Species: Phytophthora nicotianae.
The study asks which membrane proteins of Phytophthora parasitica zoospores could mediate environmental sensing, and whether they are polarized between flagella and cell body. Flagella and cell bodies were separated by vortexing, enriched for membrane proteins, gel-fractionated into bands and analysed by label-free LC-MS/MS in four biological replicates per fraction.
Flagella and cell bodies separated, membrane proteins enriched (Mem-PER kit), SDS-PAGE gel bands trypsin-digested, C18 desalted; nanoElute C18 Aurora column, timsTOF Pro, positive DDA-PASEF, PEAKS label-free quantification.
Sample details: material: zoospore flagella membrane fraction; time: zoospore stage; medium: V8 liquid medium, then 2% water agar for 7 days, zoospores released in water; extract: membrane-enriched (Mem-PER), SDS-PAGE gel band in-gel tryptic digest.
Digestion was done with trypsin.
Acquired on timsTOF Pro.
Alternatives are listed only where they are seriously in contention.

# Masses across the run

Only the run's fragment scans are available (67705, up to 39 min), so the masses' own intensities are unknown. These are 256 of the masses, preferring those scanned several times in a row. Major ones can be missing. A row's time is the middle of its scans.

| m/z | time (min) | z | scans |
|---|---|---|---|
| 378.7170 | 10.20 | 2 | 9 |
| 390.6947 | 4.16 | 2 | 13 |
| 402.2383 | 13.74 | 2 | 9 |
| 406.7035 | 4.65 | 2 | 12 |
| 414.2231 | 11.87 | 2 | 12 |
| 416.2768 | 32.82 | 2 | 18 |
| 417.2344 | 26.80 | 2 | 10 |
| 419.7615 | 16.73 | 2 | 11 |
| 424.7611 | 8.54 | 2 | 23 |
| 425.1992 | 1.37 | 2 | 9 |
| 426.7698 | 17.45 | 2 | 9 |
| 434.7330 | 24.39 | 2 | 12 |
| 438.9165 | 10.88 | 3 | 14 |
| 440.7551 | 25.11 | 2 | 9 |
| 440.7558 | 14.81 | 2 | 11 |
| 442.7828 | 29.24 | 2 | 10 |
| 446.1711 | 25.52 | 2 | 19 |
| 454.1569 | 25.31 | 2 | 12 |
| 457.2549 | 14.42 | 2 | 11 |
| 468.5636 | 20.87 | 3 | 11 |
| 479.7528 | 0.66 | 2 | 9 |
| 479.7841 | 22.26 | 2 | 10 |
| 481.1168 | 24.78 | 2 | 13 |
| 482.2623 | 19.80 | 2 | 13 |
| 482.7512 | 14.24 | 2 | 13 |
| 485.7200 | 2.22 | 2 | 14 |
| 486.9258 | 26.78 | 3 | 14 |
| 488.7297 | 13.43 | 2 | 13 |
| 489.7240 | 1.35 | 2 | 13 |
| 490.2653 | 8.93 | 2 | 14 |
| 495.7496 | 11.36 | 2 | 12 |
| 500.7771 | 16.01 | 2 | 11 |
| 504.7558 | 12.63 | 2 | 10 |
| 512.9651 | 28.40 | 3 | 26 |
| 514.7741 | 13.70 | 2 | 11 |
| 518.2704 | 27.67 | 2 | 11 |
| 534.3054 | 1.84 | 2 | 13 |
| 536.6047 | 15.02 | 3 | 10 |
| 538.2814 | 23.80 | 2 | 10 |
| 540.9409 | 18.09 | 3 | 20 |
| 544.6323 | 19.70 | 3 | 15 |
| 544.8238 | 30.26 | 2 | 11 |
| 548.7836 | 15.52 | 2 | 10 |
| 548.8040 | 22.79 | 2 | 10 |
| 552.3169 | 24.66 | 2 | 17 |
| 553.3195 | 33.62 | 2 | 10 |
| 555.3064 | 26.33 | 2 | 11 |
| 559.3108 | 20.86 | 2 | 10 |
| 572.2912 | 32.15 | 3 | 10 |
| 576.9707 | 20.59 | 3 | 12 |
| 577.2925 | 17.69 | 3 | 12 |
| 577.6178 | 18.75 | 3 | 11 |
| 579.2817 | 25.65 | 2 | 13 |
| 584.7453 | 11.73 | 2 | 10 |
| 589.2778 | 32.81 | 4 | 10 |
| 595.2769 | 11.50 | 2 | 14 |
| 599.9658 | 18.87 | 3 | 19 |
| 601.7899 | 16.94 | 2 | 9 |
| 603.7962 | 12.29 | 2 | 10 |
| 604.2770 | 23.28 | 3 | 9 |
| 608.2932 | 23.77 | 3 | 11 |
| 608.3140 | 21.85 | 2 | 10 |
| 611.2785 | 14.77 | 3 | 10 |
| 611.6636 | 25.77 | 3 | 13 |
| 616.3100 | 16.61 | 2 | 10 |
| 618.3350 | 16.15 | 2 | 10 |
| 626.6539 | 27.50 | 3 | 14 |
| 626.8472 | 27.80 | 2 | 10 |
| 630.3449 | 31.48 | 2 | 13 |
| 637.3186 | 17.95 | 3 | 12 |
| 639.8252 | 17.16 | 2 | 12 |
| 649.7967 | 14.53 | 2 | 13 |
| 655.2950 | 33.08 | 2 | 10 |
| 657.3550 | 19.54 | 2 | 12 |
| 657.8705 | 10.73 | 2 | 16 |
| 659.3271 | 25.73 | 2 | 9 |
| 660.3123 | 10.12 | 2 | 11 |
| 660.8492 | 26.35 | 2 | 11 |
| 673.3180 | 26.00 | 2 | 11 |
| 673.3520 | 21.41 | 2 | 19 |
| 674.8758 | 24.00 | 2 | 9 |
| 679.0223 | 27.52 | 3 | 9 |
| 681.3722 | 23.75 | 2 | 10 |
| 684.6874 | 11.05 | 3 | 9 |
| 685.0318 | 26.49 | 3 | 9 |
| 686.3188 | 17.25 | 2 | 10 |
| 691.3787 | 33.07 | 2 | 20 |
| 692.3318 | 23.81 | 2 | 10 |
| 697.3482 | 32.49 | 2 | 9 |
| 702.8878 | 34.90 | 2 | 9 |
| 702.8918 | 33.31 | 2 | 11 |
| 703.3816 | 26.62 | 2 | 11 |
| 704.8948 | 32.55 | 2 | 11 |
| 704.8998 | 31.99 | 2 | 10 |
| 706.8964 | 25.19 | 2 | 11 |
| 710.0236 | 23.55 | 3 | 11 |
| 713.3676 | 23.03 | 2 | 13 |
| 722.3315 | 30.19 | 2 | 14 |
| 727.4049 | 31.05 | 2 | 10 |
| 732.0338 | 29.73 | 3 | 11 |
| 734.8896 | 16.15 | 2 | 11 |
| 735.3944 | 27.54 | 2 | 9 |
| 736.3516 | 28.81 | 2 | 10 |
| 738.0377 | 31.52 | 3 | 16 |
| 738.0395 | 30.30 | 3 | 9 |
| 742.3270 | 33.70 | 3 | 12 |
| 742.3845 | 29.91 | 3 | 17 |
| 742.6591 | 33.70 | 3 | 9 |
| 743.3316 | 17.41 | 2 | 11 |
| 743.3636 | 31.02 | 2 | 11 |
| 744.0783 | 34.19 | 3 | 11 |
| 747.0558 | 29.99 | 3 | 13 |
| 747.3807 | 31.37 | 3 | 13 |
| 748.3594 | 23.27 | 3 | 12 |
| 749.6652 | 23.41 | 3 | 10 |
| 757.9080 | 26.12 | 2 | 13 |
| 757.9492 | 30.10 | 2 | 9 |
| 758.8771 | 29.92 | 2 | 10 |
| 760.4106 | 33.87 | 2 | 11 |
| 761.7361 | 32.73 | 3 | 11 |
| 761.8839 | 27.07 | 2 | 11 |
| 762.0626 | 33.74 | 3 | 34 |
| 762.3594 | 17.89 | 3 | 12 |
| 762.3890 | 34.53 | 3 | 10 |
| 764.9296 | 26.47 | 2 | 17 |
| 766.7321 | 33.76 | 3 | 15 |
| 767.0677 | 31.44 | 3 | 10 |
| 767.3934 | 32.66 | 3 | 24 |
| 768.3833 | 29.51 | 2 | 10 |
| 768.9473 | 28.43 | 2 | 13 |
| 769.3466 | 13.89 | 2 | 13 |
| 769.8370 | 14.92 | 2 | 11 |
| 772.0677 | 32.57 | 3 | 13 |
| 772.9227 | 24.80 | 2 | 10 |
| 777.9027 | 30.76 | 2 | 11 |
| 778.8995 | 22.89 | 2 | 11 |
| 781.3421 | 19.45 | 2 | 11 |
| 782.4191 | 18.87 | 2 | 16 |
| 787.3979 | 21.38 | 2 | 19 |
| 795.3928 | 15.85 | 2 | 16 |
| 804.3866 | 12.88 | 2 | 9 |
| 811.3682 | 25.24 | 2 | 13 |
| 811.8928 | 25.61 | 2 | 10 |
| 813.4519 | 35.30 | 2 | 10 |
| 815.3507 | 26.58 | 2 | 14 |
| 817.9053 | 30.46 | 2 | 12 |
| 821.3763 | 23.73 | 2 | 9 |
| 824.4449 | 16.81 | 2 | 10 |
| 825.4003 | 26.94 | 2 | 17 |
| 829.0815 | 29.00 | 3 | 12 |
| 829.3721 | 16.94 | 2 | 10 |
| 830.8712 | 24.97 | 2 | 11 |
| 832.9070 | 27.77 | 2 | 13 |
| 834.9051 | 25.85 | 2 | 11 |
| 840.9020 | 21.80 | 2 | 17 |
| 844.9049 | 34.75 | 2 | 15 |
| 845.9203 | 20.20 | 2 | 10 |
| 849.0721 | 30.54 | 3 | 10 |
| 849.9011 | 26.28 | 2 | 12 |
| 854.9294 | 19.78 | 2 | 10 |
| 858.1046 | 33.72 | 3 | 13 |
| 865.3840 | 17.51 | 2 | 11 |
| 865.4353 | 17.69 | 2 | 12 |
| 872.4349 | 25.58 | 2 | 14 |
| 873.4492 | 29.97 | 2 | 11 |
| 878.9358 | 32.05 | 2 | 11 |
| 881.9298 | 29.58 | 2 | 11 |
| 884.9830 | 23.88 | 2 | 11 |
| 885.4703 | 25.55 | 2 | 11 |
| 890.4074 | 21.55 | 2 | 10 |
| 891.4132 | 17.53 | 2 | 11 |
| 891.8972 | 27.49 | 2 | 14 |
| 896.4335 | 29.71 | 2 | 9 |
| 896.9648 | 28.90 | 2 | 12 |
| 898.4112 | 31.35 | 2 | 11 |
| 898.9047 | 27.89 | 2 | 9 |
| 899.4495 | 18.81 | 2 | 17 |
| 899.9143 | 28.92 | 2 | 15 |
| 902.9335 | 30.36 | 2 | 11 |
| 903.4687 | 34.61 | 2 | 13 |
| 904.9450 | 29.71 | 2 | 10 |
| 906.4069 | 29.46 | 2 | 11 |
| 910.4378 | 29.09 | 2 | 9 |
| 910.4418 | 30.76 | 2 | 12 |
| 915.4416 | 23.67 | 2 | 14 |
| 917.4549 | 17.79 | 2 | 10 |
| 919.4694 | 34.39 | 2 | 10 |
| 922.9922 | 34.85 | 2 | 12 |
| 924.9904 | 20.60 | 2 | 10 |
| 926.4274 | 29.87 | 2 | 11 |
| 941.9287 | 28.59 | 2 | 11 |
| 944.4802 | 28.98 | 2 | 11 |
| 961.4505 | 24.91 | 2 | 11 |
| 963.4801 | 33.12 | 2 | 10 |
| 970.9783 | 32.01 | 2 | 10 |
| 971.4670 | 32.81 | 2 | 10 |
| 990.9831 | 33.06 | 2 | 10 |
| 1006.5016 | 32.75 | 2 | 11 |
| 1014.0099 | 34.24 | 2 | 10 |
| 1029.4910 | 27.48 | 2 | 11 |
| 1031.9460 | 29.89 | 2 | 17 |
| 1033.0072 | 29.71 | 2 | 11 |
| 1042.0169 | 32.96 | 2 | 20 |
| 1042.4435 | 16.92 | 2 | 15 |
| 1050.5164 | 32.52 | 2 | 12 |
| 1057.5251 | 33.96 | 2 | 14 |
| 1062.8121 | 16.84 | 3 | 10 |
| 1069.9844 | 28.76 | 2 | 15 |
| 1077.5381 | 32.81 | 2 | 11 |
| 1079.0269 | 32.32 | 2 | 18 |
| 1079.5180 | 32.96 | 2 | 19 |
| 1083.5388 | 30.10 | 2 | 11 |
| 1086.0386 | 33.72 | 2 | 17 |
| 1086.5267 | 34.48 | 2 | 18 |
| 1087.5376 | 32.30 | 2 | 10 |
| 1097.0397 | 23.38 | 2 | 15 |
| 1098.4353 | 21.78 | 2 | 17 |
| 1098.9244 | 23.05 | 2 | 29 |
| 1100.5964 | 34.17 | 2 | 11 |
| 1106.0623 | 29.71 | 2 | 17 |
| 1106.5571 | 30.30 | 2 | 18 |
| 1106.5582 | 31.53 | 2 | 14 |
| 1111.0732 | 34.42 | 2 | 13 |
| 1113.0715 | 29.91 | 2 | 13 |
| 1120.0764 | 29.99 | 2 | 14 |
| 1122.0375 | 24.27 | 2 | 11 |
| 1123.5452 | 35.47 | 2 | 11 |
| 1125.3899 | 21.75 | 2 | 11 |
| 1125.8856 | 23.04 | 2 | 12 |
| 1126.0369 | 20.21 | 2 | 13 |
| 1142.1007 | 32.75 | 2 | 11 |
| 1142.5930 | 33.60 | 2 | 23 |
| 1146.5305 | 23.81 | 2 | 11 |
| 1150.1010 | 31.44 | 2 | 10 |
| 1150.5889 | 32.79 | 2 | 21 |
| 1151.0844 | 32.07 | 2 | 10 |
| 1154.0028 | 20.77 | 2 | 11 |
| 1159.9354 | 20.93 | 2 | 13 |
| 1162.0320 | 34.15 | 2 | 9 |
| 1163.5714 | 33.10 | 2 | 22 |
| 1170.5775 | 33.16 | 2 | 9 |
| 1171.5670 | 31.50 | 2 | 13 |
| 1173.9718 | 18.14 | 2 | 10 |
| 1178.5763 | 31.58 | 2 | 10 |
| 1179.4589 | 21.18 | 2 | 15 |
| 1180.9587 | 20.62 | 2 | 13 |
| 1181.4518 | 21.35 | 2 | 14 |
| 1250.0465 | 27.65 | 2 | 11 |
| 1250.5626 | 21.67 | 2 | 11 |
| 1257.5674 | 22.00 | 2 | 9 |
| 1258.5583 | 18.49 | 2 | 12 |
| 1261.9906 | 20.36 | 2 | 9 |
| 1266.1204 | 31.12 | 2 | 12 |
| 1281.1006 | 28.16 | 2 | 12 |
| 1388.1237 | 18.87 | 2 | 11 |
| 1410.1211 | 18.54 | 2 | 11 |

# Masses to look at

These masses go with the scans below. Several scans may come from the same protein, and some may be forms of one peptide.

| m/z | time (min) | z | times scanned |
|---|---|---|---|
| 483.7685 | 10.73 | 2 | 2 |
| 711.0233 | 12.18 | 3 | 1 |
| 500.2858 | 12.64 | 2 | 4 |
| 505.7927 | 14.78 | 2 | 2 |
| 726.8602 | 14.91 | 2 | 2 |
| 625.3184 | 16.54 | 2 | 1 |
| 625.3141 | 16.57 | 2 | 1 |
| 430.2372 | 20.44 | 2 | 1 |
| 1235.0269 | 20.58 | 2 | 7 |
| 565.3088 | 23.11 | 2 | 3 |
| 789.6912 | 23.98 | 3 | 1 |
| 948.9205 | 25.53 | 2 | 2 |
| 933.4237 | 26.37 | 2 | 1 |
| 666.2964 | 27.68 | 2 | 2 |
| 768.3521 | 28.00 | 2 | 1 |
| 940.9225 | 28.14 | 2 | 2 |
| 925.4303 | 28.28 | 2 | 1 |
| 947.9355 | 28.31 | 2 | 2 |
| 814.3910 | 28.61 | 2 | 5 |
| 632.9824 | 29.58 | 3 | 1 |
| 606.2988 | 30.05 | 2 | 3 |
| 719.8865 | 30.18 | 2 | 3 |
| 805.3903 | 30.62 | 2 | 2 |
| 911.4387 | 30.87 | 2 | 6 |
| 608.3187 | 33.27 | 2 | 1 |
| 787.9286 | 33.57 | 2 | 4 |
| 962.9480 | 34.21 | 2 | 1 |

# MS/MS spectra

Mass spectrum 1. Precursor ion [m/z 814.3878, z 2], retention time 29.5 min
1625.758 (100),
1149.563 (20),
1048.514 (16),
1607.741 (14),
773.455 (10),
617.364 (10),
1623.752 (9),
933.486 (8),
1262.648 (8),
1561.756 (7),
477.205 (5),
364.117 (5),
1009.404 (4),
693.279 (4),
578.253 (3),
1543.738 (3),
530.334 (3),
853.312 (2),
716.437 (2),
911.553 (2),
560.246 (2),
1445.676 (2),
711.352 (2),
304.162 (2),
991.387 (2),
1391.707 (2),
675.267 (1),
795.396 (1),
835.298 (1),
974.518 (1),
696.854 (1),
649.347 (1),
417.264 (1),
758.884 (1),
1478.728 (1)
Labelled peaks: 304.162: y2+ +ER; 530.334: y4+ +LL; 617.364: y5+ +S; 716.437: y6+ +V; 773.455: y7+ +G; 933.486: y8+ +C[+57.0215]; 1048.514: y9+ +D; 1149.563: y10+ +T; 1262.648: y11+ +L; 1391.707: y12+ +E; 1478.728: y13+ +S; 364.117: b3+ +M[+15.9949]SE; 477.205: b4+ +L; 578.253: b5+ +T; 693.279: b6+ +D; 853.312: b7+ +C[+57.0215]; 1009.404: b9+ +GV; 560.246: b5-H2O+; 675.267: b6-H2O+; 835.298: b7-H2O+; 991.387: b9-H2O+; 1625.758: precursor+
Matches:
- M[+15.9949]SELTDC[+57.0215]GVSLLER with an M+2 precursor: 0.99

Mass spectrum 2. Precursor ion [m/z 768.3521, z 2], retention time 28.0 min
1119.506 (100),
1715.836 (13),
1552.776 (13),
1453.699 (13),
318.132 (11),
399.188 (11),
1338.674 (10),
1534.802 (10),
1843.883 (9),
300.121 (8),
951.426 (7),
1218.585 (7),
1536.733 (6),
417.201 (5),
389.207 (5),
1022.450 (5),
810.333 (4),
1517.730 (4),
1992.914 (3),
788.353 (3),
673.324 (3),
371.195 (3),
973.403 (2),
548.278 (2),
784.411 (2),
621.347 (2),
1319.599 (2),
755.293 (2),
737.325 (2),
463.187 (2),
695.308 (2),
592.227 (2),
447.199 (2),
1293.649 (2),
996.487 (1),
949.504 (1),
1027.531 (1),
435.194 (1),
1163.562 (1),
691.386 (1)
Labelled peaks: 673.324: y5+; 788.353: y6+ +D; 951.426: y7+ +Y; 1022.450: y8+ +A; 1119.506: y9+ +P; 1218.585: y10+ +V; 318.132: b3+ +TDT; 417.201: b4+ +V; 300.121: b3-H2O+; 399.188: b4-H2O+; 389.207: a4+; 695.308: int(PAYDFT)
Matches:
- TDTVPAYDFTDYK: 0.99

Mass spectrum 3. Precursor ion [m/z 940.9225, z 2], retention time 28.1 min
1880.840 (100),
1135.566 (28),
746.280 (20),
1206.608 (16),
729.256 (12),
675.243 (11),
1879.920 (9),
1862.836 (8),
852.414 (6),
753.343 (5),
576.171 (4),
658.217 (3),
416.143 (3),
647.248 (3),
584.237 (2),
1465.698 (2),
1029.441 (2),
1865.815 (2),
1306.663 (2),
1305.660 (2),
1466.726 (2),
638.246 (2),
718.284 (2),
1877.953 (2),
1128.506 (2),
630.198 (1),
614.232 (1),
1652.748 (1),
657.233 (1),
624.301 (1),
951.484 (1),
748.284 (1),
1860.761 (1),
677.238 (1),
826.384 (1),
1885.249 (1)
Labelled peaks: 624.301: y5+; 753.343: y6+ +E; 852.414: y7+ +V; 951.484: y8+ +V; 1135.566: y10+ +PS; 1206.608: y11+ +A; 1305.660: y12+ +V; 1465.698: y13+ +C[+57.0215]; 826.384: y15++ +GE; 416.143: b4+; 576.171: b5+ +C[+57.0215]; 675.243: b6+ +V; 746.280: b7+ +A; 1029.441: b10+ +PSV; 1128.506: b11+ +V; 657.233: b6-H2O+; 658.217: b6-NH3+; 729.256: b7-NH3+; 647.248: a6+; 718.284: a7+; 1880.840: precursor+; 1306.663: y12+ 13C
Matches:
- NDGEC[+57.0215]VAPSVVENFESK: 0.99

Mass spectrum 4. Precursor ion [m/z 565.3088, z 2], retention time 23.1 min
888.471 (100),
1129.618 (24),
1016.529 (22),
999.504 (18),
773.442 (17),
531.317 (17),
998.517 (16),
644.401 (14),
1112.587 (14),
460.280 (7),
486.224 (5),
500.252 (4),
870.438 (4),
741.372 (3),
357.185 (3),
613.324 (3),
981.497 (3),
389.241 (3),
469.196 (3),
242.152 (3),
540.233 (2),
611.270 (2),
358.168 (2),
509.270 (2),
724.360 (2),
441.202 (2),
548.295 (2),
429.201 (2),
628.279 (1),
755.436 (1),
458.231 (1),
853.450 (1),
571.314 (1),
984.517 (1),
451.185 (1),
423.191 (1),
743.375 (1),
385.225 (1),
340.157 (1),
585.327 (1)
Labelled peaks: 389.241: y3+ +LEK; 460.280: y4+ +A; 531.317: y5+ +A; 644.401: y6+ +I; 773.442: y7+ +E; 888.471: y8+ +D; 1016.529: y9+ +Q; 242.152: b2+ +LQ; 486.224: b4+ +DE; 741.372: b7+ +IAA; 755.436: y7-H2O+; 998.517: y9-H2O+; 999.504: y9-NH3+; 500.252: y9-NH3++; 340.157: b3-NH3+; 469.196: b4-NH3+; 724.360: b7-NH3+; 1129.618: precursor+; 429.201: int(DEIA)
Matches:
- LQDEIAALEK: 0.99

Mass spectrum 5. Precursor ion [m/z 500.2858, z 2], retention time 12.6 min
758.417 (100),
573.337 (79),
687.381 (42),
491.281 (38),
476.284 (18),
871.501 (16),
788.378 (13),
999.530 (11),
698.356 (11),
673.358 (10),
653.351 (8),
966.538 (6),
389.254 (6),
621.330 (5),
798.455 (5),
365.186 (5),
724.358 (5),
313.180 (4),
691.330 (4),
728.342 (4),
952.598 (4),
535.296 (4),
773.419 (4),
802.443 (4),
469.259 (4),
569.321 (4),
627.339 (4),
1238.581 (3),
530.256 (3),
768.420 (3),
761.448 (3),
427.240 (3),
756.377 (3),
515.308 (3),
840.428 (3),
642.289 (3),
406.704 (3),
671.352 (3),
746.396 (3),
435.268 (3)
Labelled peaks: 389.254: y3+ +TLR; 476.284: y4+ +S; 573.337: y5+ +P; 687.381: y6+ +N; 758.417: y7+ +A; 871.501: y8+ +L; 491.281: precursor-H2O++
Matches:
- QLANPSTLR: 0.99

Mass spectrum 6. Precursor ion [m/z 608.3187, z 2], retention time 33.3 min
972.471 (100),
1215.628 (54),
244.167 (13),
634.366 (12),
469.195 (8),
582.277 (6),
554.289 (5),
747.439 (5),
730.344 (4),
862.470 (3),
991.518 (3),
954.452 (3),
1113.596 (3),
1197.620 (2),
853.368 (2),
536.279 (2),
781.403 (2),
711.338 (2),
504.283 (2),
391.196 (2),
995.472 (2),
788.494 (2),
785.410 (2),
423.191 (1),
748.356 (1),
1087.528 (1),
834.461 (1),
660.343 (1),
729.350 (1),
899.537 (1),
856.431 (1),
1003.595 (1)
Labelled peaks: 244.167: y2+ +PK; 634.366: y5+ +FKD; 747.439: y6+ +L; 862.470: y7+ +D; 991.518: y8+ +E; 469.195: b4+; 582.277: b5+ +L; 729.350: b6+ +F; 972.471: b8+ +KD; 711.338: b6-H2O+; 954.452: b8-H2O+; 1215.628: precursor+; 391.196: int(FKD); 504.283: int(DLFK)
Matches:
- [-17.0265]-QLEDLFKDPK: 0.99

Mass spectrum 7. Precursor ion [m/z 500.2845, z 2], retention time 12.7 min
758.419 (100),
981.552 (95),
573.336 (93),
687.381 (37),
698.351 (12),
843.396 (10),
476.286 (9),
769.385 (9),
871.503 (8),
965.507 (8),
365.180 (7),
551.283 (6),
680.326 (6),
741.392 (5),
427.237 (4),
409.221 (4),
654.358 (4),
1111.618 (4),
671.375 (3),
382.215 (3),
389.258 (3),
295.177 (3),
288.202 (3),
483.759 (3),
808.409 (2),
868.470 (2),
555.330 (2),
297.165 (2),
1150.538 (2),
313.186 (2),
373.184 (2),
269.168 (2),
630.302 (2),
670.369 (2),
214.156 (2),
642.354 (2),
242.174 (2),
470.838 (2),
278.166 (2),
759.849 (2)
Same precursor as scan 5 and at about the same time. Shared peaks include that scan's y3+, y4+, y5+, y6+, y7+ and y8+.
Labelled peaks: 288.202: y2+ +LR; 389.258: y3+ +T; 476.286: y4+ +S; 573.336: y5+ +P; 687.381: y6+ +N; 758.419: y7+ +A; 871.503: y8+ +L; 313.186: b3+ +QLA; 427.237: b4+ +N; 555.330: y5-H2O+; 278.166: y5-H2O++; 741.392: y7-NH3+; 295.177: b3-H2O+; 409.221: b4-H2O+; 808.409: b8-NH3+; 214.156: a2+
Matches:
- QLANPSTLR: 0.99

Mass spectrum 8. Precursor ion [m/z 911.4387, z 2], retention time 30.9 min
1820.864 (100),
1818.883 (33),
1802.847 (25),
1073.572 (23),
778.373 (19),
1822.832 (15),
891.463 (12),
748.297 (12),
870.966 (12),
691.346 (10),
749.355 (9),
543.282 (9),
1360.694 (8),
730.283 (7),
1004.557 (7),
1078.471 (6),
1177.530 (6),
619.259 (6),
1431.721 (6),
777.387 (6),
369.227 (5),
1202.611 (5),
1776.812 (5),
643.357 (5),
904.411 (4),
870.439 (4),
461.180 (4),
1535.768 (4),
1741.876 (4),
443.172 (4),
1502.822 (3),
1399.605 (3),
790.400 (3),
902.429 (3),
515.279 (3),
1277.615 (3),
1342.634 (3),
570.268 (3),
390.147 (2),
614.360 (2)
Labelled peaks: nothing assigned
Matches: no peptide assigned

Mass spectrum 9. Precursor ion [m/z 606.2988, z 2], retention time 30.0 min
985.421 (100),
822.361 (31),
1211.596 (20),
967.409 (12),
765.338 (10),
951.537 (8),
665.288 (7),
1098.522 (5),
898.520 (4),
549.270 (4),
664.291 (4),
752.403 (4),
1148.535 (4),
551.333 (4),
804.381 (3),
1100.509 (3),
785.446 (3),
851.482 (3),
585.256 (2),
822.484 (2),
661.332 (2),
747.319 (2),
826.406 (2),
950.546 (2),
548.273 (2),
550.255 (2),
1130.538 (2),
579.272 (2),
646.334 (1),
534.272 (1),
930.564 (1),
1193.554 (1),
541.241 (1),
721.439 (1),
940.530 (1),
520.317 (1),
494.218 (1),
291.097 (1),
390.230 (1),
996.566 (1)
Labelled peaks: 549.270: y4+; 664.291: y5+ +D; 765.338: y6+ +T; 822.361: y7+ +G; 985.421: y8+ +Y; 1098.522: y9+ +I; 747.319: y6-H2O+; 967.409: y8-H2O+; 541.241: y9-NH3++; 1211.596: precursor+
Matches:
- LIYGTDWMGR: 0.99

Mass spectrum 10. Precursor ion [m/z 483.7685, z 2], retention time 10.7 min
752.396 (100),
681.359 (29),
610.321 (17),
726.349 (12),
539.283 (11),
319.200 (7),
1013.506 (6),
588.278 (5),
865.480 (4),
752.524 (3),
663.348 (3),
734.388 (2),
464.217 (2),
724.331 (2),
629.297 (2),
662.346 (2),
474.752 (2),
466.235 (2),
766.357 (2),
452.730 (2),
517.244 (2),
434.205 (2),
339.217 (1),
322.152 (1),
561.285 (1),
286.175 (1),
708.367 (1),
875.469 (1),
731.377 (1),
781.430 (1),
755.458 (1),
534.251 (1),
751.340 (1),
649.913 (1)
Labelled peaks: 319.200: y3+ +TAK; 539.283: y5+ +GY; 610.321: y6+ +A; 681.359: y7+ +A; 752.396: y8+ +A; 865.480: y9+ +L; 286.175: b3+ +TLA; 663.348: y7-H2O+; 734.388: y8-H2O+; 731.377: b8-H2O+
Matches:
- TLAAAGYTAK: 0.99

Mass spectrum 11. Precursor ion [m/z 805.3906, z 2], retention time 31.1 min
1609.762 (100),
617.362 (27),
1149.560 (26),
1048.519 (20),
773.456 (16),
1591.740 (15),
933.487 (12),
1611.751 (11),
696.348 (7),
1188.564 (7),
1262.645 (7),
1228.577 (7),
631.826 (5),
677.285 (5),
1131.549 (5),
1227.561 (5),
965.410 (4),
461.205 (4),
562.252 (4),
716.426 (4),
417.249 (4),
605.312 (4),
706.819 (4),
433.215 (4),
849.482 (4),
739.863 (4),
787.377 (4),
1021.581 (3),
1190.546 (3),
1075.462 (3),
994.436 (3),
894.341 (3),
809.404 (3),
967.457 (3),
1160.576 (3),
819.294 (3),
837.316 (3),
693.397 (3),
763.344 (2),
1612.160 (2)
Labelled peaks: 417.249: y3+ +LER; 617.362: y5+ +SL; 716.426: y6+ +V; 773.456: y7+ +G; 933.487: y8+ +C[+57.0215]; 1048.519: y9+ +D; 1149.560: y10+ +T; 1262.645: y11+ +L; 631.826: y11++; 696.348: y12++ +E; 739.863: y13++ +S; 461.205: b4+; 562.252: b5+ +T; 677.285: b6+ +D; 837.316: b7+ +C[+57.0215]; 894.341: b8+ +G; 1131.549: y10-H2O+; 819.294: b7-H2O+; 433.215: a4+; 1609.762: precursor+
Matches:
- MSELTDC[+57.0215]GVSLLER: 0.99

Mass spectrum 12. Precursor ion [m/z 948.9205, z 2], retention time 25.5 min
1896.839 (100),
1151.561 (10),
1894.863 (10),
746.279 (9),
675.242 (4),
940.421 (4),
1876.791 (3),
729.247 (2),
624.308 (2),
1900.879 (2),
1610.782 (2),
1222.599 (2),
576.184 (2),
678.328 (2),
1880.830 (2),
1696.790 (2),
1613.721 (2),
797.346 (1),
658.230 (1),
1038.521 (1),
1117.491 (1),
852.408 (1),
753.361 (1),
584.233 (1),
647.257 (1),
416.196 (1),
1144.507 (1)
Labelled peaks: 624.308: y5+; 852.408: y7+ +VE; 1038.521: y9+ +SV; 1151.561: y10+ +P[+15.9949]; 1222.599: y11+ +A; 675.242: b6+; 746.279: b7+ +A; 1144.507: b11+; 797.346: y14-NH3++; 729.247: b7-NH3+; 940.421: precursor-NH3++; 1896.839: precursor+
Matches:
- NDGEC[+57.0215]VAP[+15.9949]SVVENFESK: 0.40
- none of these: 0.60

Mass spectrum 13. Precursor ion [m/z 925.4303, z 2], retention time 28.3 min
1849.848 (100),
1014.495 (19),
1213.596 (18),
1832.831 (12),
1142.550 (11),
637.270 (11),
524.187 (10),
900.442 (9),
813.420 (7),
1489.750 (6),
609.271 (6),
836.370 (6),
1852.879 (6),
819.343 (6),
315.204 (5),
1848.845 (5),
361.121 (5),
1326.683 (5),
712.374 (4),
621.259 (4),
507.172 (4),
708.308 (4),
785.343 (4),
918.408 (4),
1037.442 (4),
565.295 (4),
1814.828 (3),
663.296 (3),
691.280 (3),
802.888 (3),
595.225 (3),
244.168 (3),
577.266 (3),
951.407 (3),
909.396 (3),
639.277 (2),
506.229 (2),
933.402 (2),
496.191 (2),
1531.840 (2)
Labelled peaks: 244.168: y2+ +PK; 315.204: y3+ +A; 565.295: y5+ +SY; 712.374: y6+ +F; 813.420: y7+ +T; 900.442: y8+ +S; 1014.495: y9+ +N; 1142.550: y10+ +Q; 1213.596: y11+ +A; 1326.683: y12+ +L; 1489.750: y13+ +Y; 802.888: y14++ +D; 361.121: b3+ +MND; 524.187: b4+ +Y; 637.270: b5+ +L; 708.308: b6+ +A; 836.370: b7+ +Q; 1037.442: b9+ +NS; 691.280: b6-NH3+; 819.343: b7-NH3+; 496.191: a4+; 609.271: a5+; 1849.848: precursor+; 506.229: int(NDYL)
Matches:
- MNDYLAQNSTFSYAPK: 0.99

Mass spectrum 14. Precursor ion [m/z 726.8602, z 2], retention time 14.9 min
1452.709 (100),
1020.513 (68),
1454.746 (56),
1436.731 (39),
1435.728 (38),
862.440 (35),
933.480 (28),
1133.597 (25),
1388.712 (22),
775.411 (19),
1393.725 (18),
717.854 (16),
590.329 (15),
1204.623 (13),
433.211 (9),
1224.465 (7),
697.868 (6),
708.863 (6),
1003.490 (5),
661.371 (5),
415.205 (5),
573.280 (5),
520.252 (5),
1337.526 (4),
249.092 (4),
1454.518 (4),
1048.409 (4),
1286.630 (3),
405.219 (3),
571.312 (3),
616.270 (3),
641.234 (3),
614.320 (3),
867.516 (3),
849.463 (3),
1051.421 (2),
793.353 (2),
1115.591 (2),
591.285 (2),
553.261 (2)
Labelled peaks: 590.329: y6+; 661.371: y7+ +A; 775.411: y8+ +N; 862.440: y9+ +S; 933.480: y10+ +A; 1020.513: y11+ +S; 1133.597: y12+ +L; 249.092: b2+ +M[+15.9949]T; 433.211: b4+ +AL; 520.252: b5+ +S; 591.285: b6+ +A; 1003.490: y11-NH3+; 1115.591: y12-H2O+; 415.205: b4-H2O+; 614.320: b7-CH4SO+; 405.219: a4+; 717.854: precursor-H2O++
Matches:
- M[+15.9949]TALSASNAGTSLGR: 0.99

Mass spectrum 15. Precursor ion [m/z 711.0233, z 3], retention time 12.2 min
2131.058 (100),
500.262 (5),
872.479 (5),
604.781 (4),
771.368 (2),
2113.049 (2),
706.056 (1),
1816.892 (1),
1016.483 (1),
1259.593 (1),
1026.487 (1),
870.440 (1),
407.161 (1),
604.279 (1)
Labelled peaks: 500.262: y4+; 872.479: y7+ +PFK; 1816.892: y16+; 771.368: b7+; 870.440: b8+ +V; 1259.593: b12+; 1026.487: b10-H2O+; 2131.058: precursor+
Matches:
- ASRPTEEVSSTNPFKPNNR: 0.90

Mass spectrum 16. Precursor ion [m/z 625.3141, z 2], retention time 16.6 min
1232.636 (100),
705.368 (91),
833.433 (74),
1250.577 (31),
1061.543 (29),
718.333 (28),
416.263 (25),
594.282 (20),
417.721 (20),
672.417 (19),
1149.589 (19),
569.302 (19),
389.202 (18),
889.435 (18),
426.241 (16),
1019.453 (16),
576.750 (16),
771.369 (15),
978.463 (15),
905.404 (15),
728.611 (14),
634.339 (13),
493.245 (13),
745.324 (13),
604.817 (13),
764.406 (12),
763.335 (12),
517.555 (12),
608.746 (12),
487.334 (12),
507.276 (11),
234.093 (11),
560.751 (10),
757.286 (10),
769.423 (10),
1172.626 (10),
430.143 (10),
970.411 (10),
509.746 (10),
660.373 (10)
Labelled peaks: 416.263: y4+; 634.339: y6+ +M[+15.9949]A; 705.368: y7+ +A; 833.433: y8+ +Q; 1061.543: y10+ +DL; 763.335: b7+; 905.404: b9+ +AA; 745.324: b7-H2O+
Matches:
- STDLQAM[+15.9949]AAGLR: 0.99

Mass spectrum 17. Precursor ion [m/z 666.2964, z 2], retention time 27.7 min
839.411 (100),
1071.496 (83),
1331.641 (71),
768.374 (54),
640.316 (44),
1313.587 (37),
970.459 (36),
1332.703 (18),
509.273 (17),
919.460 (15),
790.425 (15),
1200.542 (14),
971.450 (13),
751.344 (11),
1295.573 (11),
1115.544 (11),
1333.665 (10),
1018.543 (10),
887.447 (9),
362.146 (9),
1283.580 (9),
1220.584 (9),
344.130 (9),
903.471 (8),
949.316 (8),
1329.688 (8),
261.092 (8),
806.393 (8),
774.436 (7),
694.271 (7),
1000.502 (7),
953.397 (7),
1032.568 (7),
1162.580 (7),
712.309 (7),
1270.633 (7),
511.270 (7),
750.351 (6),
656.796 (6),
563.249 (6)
Labelled peaks: 509.273: y4+; 640.316: y5+ +M; 768.374: y6+ +Q; 839.411: y7+ +A; 970.459: y8+ +M; 1071.496: y9+ +T; 1200.542: y10+ +E; 261.092: b2+ +ME; 751.344: y6-NH3+; 344.130: b3-H2O+
Matches:
- METMAQMFQSK: 0.99

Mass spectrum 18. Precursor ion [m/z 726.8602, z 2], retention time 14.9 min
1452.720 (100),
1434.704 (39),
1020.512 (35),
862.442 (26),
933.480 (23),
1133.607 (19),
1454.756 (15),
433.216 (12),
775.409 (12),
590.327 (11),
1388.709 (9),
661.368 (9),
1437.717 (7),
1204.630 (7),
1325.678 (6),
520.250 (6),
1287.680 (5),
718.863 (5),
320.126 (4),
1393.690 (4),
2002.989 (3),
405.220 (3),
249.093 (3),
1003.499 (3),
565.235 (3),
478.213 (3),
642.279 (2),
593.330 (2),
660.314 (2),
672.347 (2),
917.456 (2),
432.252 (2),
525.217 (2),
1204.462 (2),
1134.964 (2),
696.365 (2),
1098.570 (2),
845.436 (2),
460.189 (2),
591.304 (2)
Same precursor as scan 14 and at about the same time. The peaks in common include scan 14's b5+, y6+, y7+, y8+, y9+, y10+, y11+ and y12+.
Labelled peaks: 432.252: y4+; 590.327: y6+ +GT; 661.368: y7+ +A; 775.409: y8+ +N; 862.442: y9+ +S; 933.480: y10+ +A; 1020.512: y11+ +S; 1133.607: y12+ +L; 1204.630: y13+ +A; 249.093: b2+ +M[+15.9949]T; 320.126: b3+ +A; 433.216: b4+ +L; 520.250: b5+ +S; 1003.499: y11-NH3+; 1287.680: y14-H2O+; 660.314: b7-H2O+; 405.220: a4+; 1452.720: precursor+
Matches:
- M[+15.9949]TALSASNAGTSLGR: 0.99

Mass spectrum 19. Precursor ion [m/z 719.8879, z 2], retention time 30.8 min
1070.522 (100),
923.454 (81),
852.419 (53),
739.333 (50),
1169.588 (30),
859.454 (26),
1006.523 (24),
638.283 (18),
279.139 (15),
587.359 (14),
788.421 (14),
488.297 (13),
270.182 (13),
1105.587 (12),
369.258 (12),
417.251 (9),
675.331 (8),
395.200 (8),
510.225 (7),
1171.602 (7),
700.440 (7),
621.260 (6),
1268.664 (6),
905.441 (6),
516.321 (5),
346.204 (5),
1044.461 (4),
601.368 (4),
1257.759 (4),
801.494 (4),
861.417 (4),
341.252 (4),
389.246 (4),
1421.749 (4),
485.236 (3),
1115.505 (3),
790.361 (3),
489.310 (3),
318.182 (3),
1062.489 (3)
Labelled peaks: 395.200: y3+ +TM[+15.9949]K; 510.225: y4+ +D; 638.283: y5+ +Q; 739.333: y6+ +T; 852.419: y7+ +L; 923.454: y8+ +A; 1070.522: y9+ +F; 1169.588: y10+ +V; 1268.664: y11+ +V; 270.182: b3+ +VAV; 516.321: b5+ +VF; 587.359: b6+ +A; 700.440: b7+ +L; 801.494: b8+ +T; 621.260: y5-NH3+; 675.331: y6-CH4SO+; 788.421: y7-CH4SO+; 859.454: y8-CH4SO+; 905.441: y8-H2O+; 1006.523: y9-CH4SO+; 1105.587: y10-CH4SO+; 318.182: int(VFA); 417.251: int(AVVF)
Matches:
- VAVVFALTQDTM[+15.9949]K: 0.99

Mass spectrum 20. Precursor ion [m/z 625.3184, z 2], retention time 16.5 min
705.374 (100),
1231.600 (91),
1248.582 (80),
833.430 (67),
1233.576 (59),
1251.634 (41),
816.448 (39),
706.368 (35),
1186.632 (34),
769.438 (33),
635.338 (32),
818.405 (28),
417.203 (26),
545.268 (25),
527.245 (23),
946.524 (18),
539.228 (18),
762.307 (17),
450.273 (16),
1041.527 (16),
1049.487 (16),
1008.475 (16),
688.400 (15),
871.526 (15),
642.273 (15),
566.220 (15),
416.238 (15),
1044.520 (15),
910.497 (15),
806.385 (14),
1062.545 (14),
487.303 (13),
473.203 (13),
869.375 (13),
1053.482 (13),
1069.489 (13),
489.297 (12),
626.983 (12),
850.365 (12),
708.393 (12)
Labelled peaks: 487.303: y5+; 705.374: y7+ +AM[+15.9949]; 833.430: y8+ +Q; 946.524: y9+ +L; 417.203: b4+; 545.268: b5+ +Q; 769.438: y8-CH4SO+; 1044.520: y10-NH3+; 527.245: b5-H2O+
Matches:
- STDLQAM[+15.9949]AAGLR: 0.90

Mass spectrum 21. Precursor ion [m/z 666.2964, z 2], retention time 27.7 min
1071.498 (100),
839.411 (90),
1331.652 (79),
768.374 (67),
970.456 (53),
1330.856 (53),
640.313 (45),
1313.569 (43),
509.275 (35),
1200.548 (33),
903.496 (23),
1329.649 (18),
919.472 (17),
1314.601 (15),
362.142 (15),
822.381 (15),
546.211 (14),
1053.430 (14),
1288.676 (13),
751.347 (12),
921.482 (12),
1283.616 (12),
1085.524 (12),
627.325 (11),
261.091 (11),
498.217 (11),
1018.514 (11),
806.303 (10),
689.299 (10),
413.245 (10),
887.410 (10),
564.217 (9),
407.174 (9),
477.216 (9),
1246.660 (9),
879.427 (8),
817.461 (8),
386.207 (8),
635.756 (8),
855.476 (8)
The same precursor as scan 17 and at about the same time. Shared peaks include scan 17's b2+, y4+, y5+, y6+, y7+, y8+, y9+ and y10+.
Labelled peaks: 509.275: y4+; 640.313: y5+ +M; 768.374: y6+ +Q; 839.411: y7+ +A; 970.456: y8+ +M; 1071.498: y9+ +T; 1200.548: y10+ +E; 261.091: b2+ +ME; 362.142: b3+ +T; 564.217: b5+ +MA; 751.347: y6-NH3+; 822.381: y7-NH3+; 477.216: y8-NH3++; 546.211: b5-H2O+; 806.303: b7-NH3+; 407.174: int(QMF)
Matches:
- METMAQMFQSK: 0.99

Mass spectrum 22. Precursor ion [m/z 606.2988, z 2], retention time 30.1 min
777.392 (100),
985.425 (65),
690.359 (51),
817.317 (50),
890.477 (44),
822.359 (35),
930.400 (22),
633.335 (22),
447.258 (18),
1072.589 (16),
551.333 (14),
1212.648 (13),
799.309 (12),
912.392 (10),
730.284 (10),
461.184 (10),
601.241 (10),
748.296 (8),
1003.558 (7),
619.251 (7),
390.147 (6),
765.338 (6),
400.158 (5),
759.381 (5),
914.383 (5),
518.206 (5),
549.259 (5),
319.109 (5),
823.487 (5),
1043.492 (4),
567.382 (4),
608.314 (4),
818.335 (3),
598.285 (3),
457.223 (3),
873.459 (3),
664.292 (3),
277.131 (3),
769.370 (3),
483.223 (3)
The same precursor as scan 9 and at about the same time. The peaks in common include scan 9's y4+, y5+, y6+, y7+ and y8+.
Labelled peaks: 549.259: y4+; 664.292: y5+ +D; 765.338: y6+ +T; 822.359: y7+ +G; 985.425: y8+ +Y; 447.258: b4+
Matches:
- LIYGTDWMGR: 0.99

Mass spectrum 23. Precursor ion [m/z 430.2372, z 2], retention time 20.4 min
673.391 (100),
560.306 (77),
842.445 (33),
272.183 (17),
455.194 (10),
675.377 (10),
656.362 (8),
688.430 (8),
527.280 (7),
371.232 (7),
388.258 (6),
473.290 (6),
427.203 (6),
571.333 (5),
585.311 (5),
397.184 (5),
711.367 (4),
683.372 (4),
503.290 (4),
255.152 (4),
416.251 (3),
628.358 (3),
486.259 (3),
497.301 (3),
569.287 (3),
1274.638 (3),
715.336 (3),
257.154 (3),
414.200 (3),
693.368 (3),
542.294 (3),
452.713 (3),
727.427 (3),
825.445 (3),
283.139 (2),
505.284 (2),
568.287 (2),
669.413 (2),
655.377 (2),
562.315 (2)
Labelled peaks: 388.258: y3+ +LQK; 503.290: y4+ +D; 560.306: y5+ +G; 673.391: y6+ +L; 585.311: b5+; 371.232: y3-NH3+; 486.259: y4-NH3+; 542.294: y5-H2O+; 655.377: y6-H2O+; 656.362: y6-NH3+; 414.200: int(GDLQ)
Matches:
- WLGDLQK: 0.99

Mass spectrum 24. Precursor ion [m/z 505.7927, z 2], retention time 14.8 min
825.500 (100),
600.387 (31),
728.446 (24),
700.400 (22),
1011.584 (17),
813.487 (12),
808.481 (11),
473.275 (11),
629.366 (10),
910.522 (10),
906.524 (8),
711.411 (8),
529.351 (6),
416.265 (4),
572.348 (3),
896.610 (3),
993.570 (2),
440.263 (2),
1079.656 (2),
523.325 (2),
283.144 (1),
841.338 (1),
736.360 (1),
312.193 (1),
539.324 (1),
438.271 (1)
Labelled peaks: 416.265: y3+ +LQR; 529.351: y4+ +L; 600.387: y5+ +A; 728.446: y6+ +Q; 825.500: y7+ +P; 283.144: b3+ +NAP; 808.481: y7-NH3+; 440.263: y8-NH3++; 523.325: int(PQALL)
Matches:
- NAPQALLQR: 0.99

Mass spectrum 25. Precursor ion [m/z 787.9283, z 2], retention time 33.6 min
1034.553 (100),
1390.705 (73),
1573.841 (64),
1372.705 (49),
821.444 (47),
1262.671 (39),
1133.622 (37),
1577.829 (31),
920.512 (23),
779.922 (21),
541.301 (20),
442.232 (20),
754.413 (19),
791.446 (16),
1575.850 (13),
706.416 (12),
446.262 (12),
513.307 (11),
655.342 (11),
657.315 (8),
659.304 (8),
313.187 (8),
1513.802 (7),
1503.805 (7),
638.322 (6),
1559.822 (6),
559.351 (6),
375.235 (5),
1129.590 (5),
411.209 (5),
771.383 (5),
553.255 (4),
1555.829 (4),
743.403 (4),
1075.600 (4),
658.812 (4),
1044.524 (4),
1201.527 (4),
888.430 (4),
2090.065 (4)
Labelled peaks: 446.262: y4+; 559.351: y5+ +L; 706.416: y6+ +F; 821.444: y7+ +D; 920.512: y8+ +V; 1034.553: y9+ +N; 1133.622: y10+ +V; 1262.671: y11+ +E; 1503.805: y13+ +LQ; 313.187: b3+ +ALQ; 442.232: b4+ +E; 541.301: b5+ +V; 655.342: b6+ +N; 754.413: b7+ +V; 1129.590: b10+ +DFL; 1372.705: y12-H2O+; 743.403: y13-H2O++; 638.322: b6-NH3+; 513.307: a5+
Matches:
- ALQEVNVDFLAVEK: 0.99

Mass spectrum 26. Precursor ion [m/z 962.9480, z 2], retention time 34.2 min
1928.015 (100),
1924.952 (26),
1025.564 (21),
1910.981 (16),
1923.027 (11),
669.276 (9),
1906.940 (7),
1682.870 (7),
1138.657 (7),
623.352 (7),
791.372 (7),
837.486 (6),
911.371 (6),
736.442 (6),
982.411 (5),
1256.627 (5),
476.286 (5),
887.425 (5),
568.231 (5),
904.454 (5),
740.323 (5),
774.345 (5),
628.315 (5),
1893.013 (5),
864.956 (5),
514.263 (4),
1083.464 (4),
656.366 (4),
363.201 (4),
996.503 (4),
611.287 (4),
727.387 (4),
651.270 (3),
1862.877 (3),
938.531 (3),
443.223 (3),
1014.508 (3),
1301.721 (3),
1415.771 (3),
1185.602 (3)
Labelled peaks: 568.231: y5+; 669.276: y6+ +T; 740.323: y7+ +A; 911.371: y9+ +GN; 982.411: y10+ +A; 1083.464: y11+ +T; 656.366: b6+; 727.387: b7+ +A; 1014.508: b10+ +DTA; 1256.627: b13+ +GNA; 651.270: y6-H2O+; 996.503: b10-H2O+
Matches:
- ITLNDVADTAGNATGTDFE: 0.90

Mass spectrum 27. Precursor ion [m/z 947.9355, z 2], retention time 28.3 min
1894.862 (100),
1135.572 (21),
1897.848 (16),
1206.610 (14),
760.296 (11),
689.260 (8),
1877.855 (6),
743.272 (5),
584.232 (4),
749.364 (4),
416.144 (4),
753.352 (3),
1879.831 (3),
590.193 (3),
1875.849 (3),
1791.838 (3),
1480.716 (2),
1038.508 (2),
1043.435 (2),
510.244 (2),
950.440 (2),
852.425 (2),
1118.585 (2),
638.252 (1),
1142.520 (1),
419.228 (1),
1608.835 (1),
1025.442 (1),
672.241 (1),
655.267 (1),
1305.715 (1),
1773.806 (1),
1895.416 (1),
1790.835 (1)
Labelled peaks: 753.352: y6+; 852.425: y7+ +V; 1038.508: y9+ +SV; 1135.572: y10+ +P; 1206.610: y11+ +A; 416.144: b4+; 590.193: b5+ +C[+71.0371]; 689.260: b6+ +V; 760.296: b7+ +A; 1142.520: b11+; 672.241: b6-NH3+; 743.272: b7-NH3+; 1025.442: b10-H2O+; 1894.862: precursor+
Matches:
- NDGEC[+71.0371]VAPSVVENFESK: 0.40
- none of these: 0.60

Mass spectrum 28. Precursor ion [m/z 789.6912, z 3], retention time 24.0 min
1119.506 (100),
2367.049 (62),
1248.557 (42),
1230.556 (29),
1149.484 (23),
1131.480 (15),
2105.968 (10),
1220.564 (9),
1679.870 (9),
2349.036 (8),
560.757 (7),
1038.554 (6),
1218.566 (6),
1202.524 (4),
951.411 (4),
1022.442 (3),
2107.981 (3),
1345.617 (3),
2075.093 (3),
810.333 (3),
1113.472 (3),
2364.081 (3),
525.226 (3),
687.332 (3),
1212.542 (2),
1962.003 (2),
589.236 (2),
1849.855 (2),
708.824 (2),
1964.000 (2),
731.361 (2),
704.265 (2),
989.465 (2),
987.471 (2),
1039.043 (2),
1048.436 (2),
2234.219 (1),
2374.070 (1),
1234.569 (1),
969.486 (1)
Compared with scan 2, this peptide measures about 831.36 Da heavier. The peaks in common include that scan's y7+, y8+, y9+ and y10+. Moved by the same mass: that scan's b3+ to 1149.484 (b11+ here), b4+ to 1248.557 (b12+ here).
Labelled peaks: 951.411: y7+; 1022.442: y8+ +A; 1119.506: y9+ +P; 1218.566: y10+ +V; 1849.855: y16+; 989.465: y17++ +Q; 2105.968: y19+ +GA; 589.236: b6+; 704.265: b7+ +D; 1048.436: b10+ +KTD; 1149.484: b11+ +T; 1248.557: b12+ +V; 1345.617: b13+ +P; 708.824: b14++ +A; 1131.480: b11-H2O+; 1230.556: b12-H2O+; 1220.564: a12+; 2367.049: precursor+
Matches:
- TC[+57.0215]GAQADKTDTVPAYDFTDYK: 0.99

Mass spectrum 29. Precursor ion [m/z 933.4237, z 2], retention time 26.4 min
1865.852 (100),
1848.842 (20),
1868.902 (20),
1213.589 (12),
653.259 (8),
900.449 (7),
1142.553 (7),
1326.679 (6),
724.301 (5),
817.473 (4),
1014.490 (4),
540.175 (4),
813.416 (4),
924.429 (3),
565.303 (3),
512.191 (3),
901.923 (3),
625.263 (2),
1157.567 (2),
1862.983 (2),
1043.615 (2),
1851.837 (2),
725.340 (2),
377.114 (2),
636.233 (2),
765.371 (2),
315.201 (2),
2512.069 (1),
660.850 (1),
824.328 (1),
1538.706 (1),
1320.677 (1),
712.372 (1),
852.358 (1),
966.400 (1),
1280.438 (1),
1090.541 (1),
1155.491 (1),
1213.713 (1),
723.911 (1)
Relative to scan 13, this peptide measures about 15.99 Da heavier. The peaks in common include that scan's y5+, y6+, y7+, y8+, y9+, y10+, y11+ and y12+. Shifted by that mass: scan 13's b3+ to 377.114, b4+ to 540.175, b5+ to 653.259, b6+ to 724.301, b7+ to 852.358.
Labelled peaks: 315.201: y3+ +APK; 565.303: y5+ +SY; 712.372: y6+ +F; 813.416: y7+ +T; 900.449: y8+ +S; 1014.490: y9+ +N; 1142.553: y10+ +Q; 1213.589: y11+ +A; 1326.679: y12+ +L; 377.114: b3+ +M[+15.9949]ND; 540.175: b4+ +Y; 653.259: b5+ +L; 724.301: b6+ +A; 852.358: b7+ +Q; 966.400: b8+ +N; 636.233: b5-NH3+; 625.263: a5+; 924.429: precursor-H2O++; 1865.852: precursor+
Matches:
- M[+15.9949]NDYLAQNSTFSYAPK: 0.99

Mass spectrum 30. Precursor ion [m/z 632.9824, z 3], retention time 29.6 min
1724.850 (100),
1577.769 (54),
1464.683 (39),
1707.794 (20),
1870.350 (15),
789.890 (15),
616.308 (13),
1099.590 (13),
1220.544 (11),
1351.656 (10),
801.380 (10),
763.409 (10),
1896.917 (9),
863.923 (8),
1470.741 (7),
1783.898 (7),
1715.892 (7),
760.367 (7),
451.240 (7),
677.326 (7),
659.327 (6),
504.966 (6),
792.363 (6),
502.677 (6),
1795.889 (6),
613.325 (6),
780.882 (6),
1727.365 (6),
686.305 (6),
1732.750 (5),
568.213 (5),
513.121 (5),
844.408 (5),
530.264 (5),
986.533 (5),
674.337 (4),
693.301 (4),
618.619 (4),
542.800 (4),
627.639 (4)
Labelled peaks: nothing assigned
Matches: unknown

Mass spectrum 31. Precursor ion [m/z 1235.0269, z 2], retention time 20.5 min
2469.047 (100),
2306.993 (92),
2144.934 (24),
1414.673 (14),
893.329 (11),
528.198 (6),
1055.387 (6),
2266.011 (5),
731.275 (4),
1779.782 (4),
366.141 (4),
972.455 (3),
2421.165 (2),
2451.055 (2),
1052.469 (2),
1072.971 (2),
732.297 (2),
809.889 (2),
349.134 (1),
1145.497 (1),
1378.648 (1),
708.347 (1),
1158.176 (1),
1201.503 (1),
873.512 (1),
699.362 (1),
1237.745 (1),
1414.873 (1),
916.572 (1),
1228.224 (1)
Labelled peaks: nothing assigned
Matches: not identified

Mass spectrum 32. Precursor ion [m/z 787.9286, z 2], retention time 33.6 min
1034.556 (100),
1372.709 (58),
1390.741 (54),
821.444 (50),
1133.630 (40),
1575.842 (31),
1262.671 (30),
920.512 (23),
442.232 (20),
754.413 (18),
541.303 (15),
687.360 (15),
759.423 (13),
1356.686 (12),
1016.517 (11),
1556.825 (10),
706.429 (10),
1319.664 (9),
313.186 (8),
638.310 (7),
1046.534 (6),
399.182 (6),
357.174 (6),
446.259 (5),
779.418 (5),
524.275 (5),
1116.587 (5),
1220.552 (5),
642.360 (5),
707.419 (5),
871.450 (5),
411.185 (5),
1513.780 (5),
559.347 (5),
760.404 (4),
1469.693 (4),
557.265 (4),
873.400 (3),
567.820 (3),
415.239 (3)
Same precursor as scan 25 and at about the same time. Recurring here: that scan's b7+, y4+, y5+, y7+, y8+, y9+, y10+ and y11+.
Labelled peaks: 446.259: y4+; 559.347: y5+ +L; 821.444: y7+ +DF; 920.512: y8+ +V; 1034.556: y9+ +N; 1133.630: y10+ +V; 1262.671: y11+ +E; 1390.741: y12+ +Q; 313.186: b3+ +ALQ; 442.232: b4+ +E; 541.303: b5+ +V; 754.413: b7+ +NV; 1016.517: b9+ +DF; 1116.587: y10-NH3+; 1372.709: y12-H2O+; 687.360: y12-NH3++; 524.275: b5-NH3+; 638.310: b6-NH3+; 779.418: precursor-NH3++
Matches:
- ALQEVNVDFLAVEK: 0.99

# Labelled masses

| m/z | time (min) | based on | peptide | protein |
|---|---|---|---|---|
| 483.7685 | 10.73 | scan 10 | TLAAAGYTAK | Uncharacterized protein (W2M8D7) |
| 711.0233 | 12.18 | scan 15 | ASRPTEEVSSTNPFKPNNR | Uncharacterized protein (W2M8D7) |
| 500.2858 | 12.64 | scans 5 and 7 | QLANPSTLR | Uncharacterized protein (W2M8D7) |
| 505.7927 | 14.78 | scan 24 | NAPQALLQR | Transport protein sec1 protein (A0A0W8CGM9) |
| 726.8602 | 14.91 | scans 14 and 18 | M[+15.9949]TALSASNAGTSLGR | Transport protein sec1 protein (A0A0W8CGM9) |
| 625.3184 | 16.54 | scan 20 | STDLQAM[+15.9949]AAGLR | Transport protein sec1 protein (A0A0W8CGM9) |
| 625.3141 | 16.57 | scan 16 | STDLQAM[+15.9949]AAGLR | Transport protein sec1 protein (A0A0W8CGM9) |
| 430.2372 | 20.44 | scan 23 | WLGDLQK | Uncharacterized protein (W2M8D7) |
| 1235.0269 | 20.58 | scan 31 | no label | - |
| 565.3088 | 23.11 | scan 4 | LQDEIAALEK | Transport protein sec1 protein (A0A0W8CGM9) |
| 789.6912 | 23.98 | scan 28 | TC[+57.0215]GAQADKTDTVPAYDFTDYK | Uncharacterized protein (W2M8D7) |
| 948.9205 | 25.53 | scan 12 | NDGEC[+57.0215]VAP[+15.9949]SVVENFESK (only a guess) | Transport protein sec1 protein (A0A0W8CGM9), if the peptide is right |
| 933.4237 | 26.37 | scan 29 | M[+15.9949]NDYLAQNSTFSYAPK | Transport protein sec1 protein (A0A0W8CGM9) |
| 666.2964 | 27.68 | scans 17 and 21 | METMAQMFQSK | Transport protein sec1 protein (A0A0W8CGM9) |
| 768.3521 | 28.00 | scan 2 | TDTVPAYDFTDYK | Uncharacterized protein (W2M8D7) |
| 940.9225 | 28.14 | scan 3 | NDGEC[+57.0215]VAPSVVENFESK | Transport protein sec1 protein (A0A0W8CGM9) |
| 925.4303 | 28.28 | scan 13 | MNDYLAQNSTFSYAPK | Transport protein sec1 protein (A0A0W8CGM9) |
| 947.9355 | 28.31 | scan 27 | NDGEC[+71.0371]VAPSVVENFESK (only a guess) | Transport protein sec1 protein (A0A0W8CGM9), if the peptide is right |
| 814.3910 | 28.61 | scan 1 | M[+15.9949]SELTDC[+57.0215]GVSLLER with an M+2 precursor | Transport protein sec1 protein (A0A0W8CGM9) |
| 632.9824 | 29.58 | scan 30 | no label | - |
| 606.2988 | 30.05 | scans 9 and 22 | LIYGTDWMGR | Uncharacterized protein (W2M8D7) |
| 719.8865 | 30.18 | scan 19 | VAVVFALTQDTM[+15.9949]K | Transport protein sec1 protein (A0A0W8CGM9) |
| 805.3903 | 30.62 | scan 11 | MSELTDC[+57.0215]GVSLLER | Transport protein sec1 protein (A0A0W8CGM9) |
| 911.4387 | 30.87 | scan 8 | no label | - |
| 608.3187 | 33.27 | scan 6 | [-17.0265]-QLEDLFKDPK | Transport protein sec1 protein (A0A0W8CGM9) |
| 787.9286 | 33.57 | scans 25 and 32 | ALQEVNVDFLAVEK | Transport protein sec1 protein (A0A0W8CGM9) |
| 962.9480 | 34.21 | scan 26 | ITLNDVADTAGNATGTDFE | Uncharacterized protein (W2M8D7) |

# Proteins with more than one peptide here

- Scans 1, 3, 4, 6, 11, 13, 14, 16, 17, 18, 19, 20, 21, 24, 25, 29 and 32: 11 peptides of Transport protein sec1 protein (AM587_10005690, A0A0W8CGM9). These scans cover residues 17-30, 90-98, 101-114, 171-197, 278-292, 295-306, 366-375, 384-396, 633-649 and 689-698 of its 1016 residues. Scans 12 and 27 may belong here too.
- Scans 2, 5, 7, 9, 10, 15, 22, 23, 26 and 28: 8 peptides of Uncharacterized protein (L914_20685, W2M8D7). These scans cover residues 22-40, 74-104, 117-135, 299-305 and 483-501 of its 811 residues.